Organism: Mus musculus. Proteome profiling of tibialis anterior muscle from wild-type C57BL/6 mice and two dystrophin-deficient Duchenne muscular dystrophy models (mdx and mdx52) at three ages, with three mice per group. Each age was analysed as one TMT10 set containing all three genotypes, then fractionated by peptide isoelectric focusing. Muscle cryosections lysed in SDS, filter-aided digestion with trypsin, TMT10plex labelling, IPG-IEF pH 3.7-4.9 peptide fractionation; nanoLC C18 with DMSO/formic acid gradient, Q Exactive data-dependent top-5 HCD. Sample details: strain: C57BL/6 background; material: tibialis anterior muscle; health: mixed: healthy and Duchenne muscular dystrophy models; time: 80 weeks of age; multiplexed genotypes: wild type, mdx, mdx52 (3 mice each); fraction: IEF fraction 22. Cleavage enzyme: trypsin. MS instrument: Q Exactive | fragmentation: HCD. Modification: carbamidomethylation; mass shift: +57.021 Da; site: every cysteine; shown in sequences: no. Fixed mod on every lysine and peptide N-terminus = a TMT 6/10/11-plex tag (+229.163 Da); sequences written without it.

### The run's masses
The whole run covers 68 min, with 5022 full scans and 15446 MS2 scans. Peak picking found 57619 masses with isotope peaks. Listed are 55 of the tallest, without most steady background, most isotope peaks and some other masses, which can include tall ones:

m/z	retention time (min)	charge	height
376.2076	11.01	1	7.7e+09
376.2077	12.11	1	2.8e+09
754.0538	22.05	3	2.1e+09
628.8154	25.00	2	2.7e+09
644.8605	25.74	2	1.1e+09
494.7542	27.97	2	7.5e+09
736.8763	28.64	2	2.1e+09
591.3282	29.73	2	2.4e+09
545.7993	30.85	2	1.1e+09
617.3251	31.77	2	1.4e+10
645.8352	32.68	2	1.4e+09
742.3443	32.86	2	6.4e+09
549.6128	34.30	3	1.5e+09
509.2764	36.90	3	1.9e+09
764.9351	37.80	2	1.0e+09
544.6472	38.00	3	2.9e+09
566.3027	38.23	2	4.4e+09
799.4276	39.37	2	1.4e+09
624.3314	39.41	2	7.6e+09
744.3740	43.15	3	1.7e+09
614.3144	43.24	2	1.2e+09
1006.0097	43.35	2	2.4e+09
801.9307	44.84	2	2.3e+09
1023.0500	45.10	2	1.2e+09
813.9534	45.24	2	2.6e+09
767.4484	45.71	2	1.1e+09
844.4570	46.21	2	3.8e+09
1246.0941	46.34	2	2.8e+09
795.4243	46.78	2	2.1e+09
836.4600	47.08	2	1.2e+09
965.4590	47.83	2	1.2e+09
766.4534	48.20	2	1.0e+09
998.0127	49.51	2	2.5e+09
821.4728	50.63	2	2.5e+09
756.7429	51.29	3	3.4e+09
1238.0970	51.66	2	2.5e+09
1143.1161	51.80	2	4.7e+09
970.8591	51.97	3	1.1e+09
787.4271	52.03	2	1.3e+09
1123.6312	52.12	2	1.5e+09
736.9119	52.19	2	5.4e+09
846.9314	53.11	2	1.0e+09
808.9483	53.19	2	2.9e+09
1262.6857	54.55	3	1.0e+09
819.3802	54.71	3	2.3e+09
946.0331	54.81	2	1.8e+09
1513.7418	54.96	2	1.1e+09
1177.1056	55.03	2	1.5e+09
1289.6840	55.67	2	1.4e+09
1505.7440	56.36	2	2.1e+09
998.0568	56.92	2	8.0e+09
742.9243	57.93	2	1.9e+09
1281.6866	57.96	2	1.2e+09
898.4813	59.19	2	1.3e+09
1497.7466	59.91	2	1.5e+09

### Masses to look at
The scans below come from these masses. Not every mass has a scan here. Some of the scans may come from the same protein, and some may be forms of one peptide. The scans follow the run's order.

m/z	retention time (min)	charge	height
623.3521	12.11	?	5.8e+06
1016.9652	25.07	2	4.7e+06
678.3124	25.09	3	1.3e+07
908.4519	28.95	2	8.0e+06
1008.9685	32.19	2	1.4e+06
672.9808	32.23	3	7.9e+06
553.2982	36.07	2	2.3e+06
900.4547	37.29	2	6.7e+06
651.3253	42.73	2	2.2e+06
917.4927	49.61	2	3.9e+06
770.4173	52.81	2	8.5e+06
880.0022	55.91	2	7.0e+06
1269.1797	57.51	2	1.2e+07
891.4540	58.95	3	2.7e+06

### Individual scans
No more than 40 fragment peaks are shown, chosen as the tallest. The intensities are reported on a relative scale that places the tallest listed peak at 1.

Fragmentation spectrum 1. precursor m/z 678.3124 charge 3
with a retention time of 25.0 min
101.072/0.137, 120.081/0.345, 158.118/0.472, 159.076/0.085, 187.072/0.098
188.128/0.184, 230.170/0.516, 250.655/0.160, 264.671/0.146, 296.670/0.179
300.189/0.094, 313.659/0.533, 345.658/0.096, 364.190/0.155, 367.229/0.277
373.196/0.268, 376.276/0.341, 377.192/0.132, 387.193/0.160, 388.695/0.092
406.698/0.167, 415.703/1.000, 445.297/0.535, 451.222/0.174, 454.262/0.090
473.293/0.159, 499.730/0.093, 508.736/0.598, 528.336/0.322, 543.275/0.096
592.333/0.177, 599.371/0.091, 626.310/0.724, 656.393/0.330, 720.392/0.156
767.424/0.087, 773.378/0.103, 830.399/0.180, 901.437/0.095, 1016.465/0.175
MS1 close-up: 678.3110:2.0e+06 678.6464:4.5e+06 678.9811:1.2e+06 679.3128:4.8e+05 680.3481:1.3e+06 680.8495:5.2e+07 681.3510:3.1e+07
ID: HSGDFGADAQGAM(ox)S(ph)K
Conf.: 99%
Fragment assignments:
mz,ion
376.276,y1
543.275,y2
345.658,y3 2+
367.229,b1
454.262,b2
626.310,b4
313.659,b4 2+
773.378,b5
387.193,b5 2+
830.399,b6
415.703,b6 2+
901.437,b7
451.222,b7 2+
1016.465,b8
508.736,b8 2+
445.297,y2-H3PO4
592.333,y3-H3PO4
296.670,y3-H3PO4 2+
720.392,y5-H3PO4
406.698,b6-H2O 2+
499.730,b8-H2O 2+
159.076,AD-CO internal
187.072,AD internal
101.072,immonium Q
120.081,immonium F
230.170,intact tag

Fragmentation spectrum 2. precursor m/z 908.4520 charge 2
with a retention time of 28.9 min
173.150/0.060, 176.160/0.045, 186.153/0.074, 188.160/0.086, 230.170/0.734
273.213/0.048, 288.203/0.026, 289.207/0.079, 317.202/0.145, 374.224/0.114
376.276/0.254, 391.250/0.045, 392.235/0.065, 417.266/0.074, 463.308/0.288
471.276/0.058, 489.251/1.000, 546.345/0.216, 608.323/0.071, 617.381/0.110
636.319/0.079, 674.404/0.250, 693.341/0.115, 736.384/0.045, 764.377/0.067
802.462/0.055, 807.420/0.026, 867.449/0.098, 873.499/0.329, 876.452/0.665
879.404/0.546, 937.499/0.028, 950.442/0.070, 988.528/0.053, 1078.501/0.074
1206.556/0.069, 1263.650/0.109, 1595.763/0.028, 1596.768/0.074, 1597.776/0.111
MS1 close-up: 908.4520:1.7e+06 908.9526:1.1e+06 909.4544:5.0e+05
ID: SGDFGADAQGAM(ox)SK
Conf.: 99%
Fragment assignments:
mz,ion
376.276,y1
463.308,y2
937.499,y7
317.202,b1
374.224,b2
489.251,b3
636.319,b4
693.341,b5
764.377,b6
879.404,b7
950.442,b8
1078.501,b9
1206.556,b11
546.345,y3-CH4SO
617.381,y4-CH4SO
674.404,y5-CH4SO
802.462,y6-CH4SO
873.499,y7-CH4SO
988.528,y8-CH4SO
1263.650,y11-CH4SO
289.207,a1
608.323,a4
736.384,a6
876.452,parent-CH4SO 2+
230.170,intact tag

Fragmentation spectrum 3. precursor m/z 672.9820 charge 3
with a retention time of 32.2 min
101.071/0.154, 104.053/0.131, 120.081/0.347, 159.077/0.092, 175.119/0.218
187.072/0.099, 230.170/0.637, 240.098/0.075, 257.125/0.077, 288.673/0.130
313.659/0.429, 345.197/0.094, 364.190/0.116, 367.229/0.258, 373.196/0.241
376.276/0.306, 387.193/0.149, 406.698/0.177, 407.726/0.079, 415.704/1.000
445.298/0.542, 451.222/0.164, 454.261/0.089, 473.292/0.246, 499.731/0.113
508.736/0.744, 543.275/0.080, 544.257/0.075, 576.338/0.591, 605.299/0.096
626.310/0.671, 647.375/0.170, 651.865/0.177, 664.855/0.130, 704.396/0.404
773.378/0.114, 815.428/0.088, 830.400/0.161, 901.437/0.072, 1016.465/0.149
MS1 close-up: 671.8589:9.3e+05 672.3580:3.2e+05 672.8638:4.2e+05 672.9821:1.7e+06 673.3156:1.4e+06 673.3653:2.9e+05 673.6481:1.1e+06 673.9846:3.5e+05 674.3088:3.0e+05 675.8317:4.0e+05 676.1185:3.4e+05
Compared with scan 1, this peptide measures about 15.99 Da lighter. Recurring here: that scan's b6, b6 2+, b7, b7 2+, b8, b8 2+, y1 and y2.
ID: HSGDFGADAQGAMS(ph)K
Conf.: 99%
Fragment assignments:
mz,ion
376.276,y1
543.275,y2
367.229,b1
454.261,b2
626.310,b4
313.659,b4 2+
773.378,b5
387.193,b5 2+
830.400,b6
415.704,b6 2+
901.437,b7
451.222,b7 2+
1016.465,b8
508.736,b8 2+
544.257,b9 2+
445.298,y2-H3PO4
576.338,y3-H3PO4
288.673,y3-H3PO4 2+
647.375,y4-H3PO4
704.396,y5-H3PO4
406.698,b6-H2O 2+
499.731,b8-H2O 2+
159.077,AD-CO internal
187.072,AD internal
257.125,AQG internal
101.071,immonium Q
104.053,immonium M
120.081,immonium F
230.170,intact tag

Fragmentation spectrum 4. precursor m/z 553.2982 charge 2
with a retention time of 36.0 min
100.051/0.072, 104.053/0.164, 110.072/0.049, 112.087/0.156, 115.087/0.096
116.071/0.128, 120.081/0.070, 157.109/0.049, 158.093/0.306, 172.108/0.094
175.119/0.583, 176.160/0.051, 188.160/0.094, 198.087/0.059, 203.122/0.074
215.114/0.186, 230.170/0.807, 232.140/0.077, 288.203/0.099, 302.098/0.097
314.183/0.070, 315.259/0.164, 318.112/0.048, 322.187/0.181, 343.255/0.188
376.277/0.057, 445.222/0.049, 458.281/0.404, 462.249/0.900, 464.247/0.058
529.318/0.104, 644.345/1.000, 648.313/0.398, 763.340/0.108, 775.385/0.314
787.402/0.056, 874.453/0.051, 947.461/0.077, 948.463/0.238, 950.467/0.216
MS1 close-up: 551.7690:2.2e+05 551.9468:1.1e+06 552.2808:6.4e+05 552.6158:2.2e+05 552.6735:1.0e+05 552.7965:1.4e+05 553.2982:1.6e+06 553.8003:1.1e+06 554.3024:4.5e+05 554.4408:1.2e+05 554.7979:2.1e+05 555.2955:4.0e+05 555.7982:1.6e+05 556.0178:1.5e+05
ID: IDADMVGR
Conf.: 99%
Fragment assignments:
mz,ion
175.119,y1
232.140,y2
462.249,y4
648.313,y6
763.340,y7
343.255,b1
458.281,b2
529.318,b3
644.345,b4
775.385,b5
874.453,b6
157.109,y1-H2O
158.093,y1-NH3
215.114,y2-NH3
314.183,y3-NH3
445.222,y4-NH3
315.259,a1
302.098,DAD internal
318.112,ADM internal
104.053,immonium M
112.087,immonium R-NH3
230.170,intact tag

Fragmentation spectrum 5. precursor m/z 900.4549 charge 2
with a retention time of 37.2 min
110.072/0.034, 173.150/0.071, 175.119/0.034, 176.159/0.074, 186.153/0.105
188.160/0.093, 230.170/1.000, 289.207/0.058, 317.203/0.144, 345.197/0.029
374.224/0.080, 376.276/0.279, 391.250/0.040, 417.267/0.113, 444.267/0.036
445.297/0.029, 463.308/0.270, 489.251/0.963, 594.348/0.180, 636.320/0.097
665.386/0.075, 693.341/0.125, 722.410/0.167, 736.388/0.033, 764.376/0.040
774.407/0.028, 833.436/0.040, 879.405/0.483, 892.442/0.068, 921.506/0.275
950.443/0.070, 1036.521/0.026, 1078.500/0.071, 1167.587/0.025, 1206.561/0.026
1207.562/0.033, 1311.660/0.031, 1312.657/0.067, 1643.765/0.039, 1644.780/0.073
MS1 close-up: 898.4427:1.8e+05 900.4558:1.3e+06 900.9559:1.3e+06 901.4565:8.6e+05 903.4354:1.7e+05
Compared with scan 2, the neutral mass is about 15.99 Da lighter. Shared peaks include that scan's b5, b6, b7, b8, b9, b11, y1 and y2. Shifted by that mass: scan 2's y7 to 921.506.
ID: SGDFGADAQGAMSK
Conf.: 99%
Fragment assignments:
mz,ion
376.276,y1
463.308,y2
594.348,y3
665.386,y4
722.410,y5
921.506,y7
1036.521,y8
1311.660,y11
317.203,b1
374.224,b2
489.251,b3
636.320,b4
693.341,b5
764.376,b6
879.405,b7
950.443,b8
1078.500,b9
1206.561,b11
445.297,y2-H2O
833.436,y6-NH3
289.207,a1
736.388,a6
230.170,intact tag
1207.562,b11 isotope

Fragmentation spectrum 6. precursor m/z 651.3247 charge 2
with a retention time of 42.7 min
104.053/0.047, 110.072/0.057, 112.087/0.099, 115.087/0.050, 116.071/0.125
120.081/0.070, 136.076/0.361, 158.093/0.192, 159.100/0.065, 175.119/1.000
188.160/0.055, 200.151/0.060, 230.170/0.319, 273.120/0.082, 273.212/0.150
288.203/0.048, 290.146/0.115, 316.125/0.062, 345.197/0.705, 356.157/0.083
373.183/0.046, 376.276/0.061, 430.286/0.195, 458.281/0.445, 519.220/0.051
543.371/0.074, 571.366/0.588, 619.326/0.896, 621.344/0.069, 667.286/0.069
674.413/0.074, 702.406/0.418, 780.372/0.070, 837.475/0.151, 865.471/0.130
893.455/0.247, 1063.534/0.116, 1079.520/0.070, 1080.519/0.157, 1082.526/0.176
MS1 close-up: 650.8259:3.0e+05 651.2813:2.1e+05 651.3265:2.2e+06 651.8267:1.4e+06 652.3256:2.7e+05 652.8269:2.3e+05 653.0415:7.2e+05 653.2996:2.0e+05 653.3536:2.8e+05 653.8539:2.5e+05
ID: DILMYM(ox)DR
Conf.: 99%
Fragment assignments:
mz,ion
175.119,y1
290.146,y2
345.197,b1
458.281,b2
571.366,b3
702.406,b4
865.471,b5
158.093,y1-NH3
273.120,y2-NH3
373.183,y3-CH4SO
667.286,y5-CH4SO
780.372,y6-CH4SO
893.455,y7-CH4SO
1063.534,b7-CH4SO
430.286,a2
543.371,a3
674.413,a4
837.475,a5
619.326,parent-CH4SO 2+
104.053,immonium M
112.087,immonium R-NH3
136.076,immonium Y
230.170,intact tag

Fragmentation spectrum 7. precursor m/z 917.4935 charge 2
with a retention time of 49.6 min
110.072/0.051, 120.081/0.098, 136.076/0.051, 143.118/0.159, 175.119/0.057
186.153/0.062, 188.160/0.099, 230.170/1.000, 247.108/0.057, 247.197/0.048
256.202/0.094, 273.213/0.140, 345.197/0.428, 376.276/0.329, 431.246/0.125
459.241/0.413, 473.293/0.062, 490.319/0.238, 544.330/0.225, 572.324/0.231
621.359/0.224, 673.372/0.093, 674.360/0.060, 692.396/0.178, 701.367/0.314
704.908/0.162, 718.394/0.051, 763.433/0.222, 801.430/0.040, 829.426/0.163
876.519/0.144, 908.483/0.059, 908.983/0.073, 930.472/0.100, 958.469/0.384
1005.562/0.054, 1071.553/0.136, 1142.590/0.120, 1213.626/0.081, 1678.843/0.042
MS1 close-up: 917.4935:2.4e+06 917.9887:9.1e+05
ID: DNLEQEIAAMNK
Conf.: 99%
Fragment assignments:
mz,ion
376.276,y1
490.319,y2
621.359,y3
692.396,y4
763.433,y5
876.519,y6
1005.562,y7
345.197,b1
459.241,b2
572.324,b3
701.367,b4
829.426,b5
958.469,b6
1071.553,b7
1142.590,b8
1213.626,b9
473.293,y2-NH3
431.246,a2
544.330,a3
673.372,a4
801.430,a5
930.472,a6
908.483,parent-H2O 2+
908.983,parent-NH3 2+
230.170,intact tag

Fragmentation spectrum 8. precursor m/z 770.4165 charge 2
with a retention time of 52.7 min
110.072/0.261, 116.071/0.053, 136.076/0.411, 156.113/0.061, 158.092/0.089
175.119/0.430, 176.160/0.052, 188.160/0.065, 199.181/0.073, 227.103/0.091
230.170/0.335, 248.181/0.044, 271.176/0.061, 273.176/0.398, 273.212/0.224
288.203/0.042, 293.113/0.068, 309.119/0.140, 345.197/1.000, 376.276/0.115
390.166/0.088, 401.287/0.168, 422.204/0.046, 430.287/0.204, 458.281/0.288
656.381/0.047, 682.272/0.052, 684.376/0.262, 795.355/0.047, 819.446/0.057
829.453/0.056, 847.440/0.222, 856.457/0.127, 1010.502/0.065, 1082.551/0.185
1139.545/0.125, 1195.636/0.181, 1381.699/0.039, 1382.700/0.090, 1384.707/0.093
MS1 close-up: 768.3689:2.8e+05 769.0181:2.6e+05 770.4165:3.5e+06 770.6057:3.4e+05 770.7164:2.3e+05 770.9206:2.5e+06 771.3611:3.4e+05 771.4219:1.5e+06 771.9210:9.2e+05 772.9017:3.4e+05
ID: DLPEYYELIR
Conf.: 99%
Fragment assignments:
mz,ion
175.119,y1
288.203,y2
401.287,y3
856.457,y6
1082.551,y8
1195.636,y9
345.197,b1
458.281,b2
684.376,b4
847.440,b5
1010.502,b6
1139.545,b7
158.092,y1-NH3
271.176,y2-NH3
430.287,a2
656.381,a4
819.446,a5
227.103,PE internal
293.113,EY internal
390.166,PEY internal
682.272,PEYYE internal
795.355,PEYYEL internal
136.076,immonium Y
230.170,intact tag

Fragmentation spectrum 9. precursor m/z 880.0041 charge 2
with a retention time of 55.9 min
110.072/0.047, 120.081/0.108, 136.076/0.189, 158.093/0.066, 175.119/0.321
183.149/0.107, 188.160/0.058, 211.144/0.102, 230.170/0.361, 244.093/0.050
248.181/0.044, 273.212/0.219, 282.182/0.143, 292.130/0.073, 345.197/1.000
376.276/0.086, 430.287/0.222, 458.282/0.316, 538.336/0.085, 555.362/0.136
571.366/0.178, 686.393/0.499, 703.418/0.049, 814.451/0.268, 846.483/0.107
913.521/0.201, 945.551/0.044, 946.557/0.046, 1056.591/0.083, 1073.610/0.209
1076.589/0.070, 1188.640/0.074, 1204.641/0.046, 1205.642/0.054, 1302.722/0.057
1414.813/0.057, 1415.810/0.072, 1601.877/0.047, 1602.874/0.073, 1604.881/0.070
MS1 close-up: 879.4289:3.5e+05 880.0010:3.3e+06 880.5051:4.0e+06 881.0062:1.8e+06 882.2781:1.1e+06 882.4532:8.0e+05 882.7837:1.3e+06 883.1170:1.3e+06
ID: DILDQVYQPLAVR
Conf.: 99%
Fragment assignments:
mz,ion
175.119,y1
555.362,y5
846.483,y7
945.551,y8
1073.610,y9
1188.640,y10
1414.813,y12
345.197,b1
458.282,b2
571.366,b3
686.393,b4
814.451,b5
913.521,b6
1076.589,b7
1204.641,b8
158.093,y1-NH3
538.336,y5-NH3
1056.591,y9-NH3
430.287,a2
183.149,PL-CO internal
211.144,PL internal
244.093,DQ internal
282.182,PLA internal
292.130,YQ internal
136.076,immonium Y
230.170,intact tag
946.557,y8 isotope
1205.642,b8 isotope
1415.810,y12 isotope

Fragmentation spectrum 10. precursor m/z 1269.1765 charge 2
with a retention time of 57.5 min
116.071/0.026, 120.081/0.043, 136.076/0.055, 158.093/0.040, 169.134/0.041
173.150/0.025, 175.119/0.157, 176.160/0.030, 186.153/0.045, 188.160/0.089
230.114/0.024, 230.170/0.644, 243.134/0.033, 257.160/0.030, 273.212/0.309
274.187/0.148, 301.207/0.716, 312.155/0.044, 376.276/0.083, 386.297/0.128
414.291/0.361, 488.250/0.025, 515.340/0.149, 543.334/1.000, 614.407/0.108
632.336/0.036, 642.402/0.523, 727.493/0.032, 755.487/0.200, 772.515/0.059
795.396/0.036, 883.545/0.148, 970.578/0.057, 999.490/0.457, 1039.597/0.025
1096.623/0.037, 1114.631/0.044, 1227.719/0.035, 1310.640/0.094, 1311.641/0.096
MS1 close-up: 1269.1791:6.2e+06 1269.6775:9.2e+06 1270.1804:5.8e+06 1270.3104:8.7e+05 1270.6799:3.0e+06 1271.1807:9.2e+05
ID: AIEVLQSSGLPVDGFYTQEVR
Conf.: 99%
Fragment assignments:
mz,ion
175.119,y1
274.187,y2
632.336,y5
795.396,y6
999.490,y8
1310.640,y11
301.207,b1
414.291,b2
543.334,b3
642.402,b4
755.487,b5
883.545,b6
970.578,b7
1114.631,b9
1227.719,b10
158.093,y1-NH3
257.160,y2-NH3
1039.597,b8-H2O
1096.623,b9-H2O
273.212,a1
386.297,a2
515.340,a3
614.407,a4
727.493,a5
230.114,TQ internal
243.134,IE internal
312.155,PVD internal
120.081,immonium F
136.076,immonium Y
230.170,intact tag
1311.641,y11 isotope

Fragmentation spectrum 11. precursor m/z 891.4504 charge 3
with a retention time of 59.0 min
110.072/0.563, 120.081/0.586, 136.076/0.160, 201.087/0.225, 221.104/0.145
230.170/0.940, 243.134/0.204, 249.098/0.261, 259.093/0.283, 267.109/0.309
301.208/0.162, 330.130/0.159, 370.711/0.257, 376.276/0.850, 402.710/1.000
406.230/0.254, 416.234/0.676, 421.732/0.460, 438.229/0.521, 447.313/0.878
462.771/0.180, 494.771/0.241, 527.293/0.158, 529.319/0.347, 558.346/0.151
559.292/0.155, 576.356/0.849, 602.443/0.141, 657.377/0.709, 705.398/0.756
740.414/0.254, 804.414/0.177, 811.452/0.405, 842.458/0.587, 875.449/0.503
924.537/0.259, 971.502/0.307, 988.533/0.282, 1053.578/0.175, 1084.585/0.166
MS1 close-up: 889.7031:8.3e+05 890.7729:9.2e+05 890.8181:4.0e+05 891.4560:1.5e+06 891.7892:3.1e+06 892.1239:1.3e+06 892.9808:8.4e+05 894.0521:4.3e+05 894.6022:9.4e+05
ID: ADIQM(ox)ALEEAEAALEHEEAK
Conf.: 90%
Fragment assignments:
mz,ion
376.276,y1
447.313,y2
576.356,y3
705.398,y4
842.458,y5
421.732,y5 2+
971.502,y6
1084.585,y7
301.208,b1
416.234,b2
529.319,b3
657.377,b4
804.414,b5
875.449,b6
988.533,b7
558.346,y3-H2O
740.414,b5-CH4SO
811.452,b6-CH4SO
924.537,b7-CH4SO
1053.578,b8-CH4SO
201.087,EA internal
243.134,LE internal
249.098,EH-H2O internal
259.093,EE internal
267.109,EH internal
330.130,EEA internal
110.072,immonium H
230.170,intact tag

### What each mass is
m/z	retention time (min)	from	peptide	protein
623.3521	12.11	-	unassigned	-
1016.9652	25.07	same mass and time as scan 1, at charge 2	HSGDFGADAQGAM(ox)S(ph)K	Mb
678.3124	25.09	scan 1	HSGDFGADAQGAM(ox)S(ph)K	Mb
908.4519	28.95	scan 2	SGDFGADAQGAM(ox)SK	Mb
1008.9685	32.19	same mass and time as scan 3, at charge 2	HSGDFGADAQGAMS(ph)K	Mb
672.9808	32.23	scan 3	HSGDFGADAQGAMS(ph)K	Mb
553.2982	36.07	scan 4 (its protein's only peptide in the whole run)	IDADMVGR	Umps (rests on one peptide)
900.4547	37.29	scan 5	SGDFGADAQGAMSK	Mb
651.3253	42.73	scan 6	DILMYM(ox)DR	Cul3
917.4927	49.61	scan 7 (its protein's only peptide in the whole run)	DNLEQEIAAMNK	Mfn2 (rests on one peptide)
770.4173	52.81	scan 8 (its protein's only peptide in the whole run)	DLPEYYELIR	Smarca2 (rests on one peptide)
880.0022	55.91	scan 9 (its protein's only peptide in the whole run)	DILDQVYQPLAVR	Tango6 (rests on one peptide)
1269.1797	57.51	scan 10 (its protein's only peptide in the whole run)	AIEVLQSSGLPVDGFYTQEVR	Ntpcr (rests on one peptide)
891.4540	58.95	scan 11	ADIQM(ox)ALEEAEAALEHEEAK	Myh3

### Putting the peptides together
- Scans 1, 2, 3 and 5: 2 peptides of Myoglobin (Mb, P04247). These scans cover residues 120-134 of its 154 residues.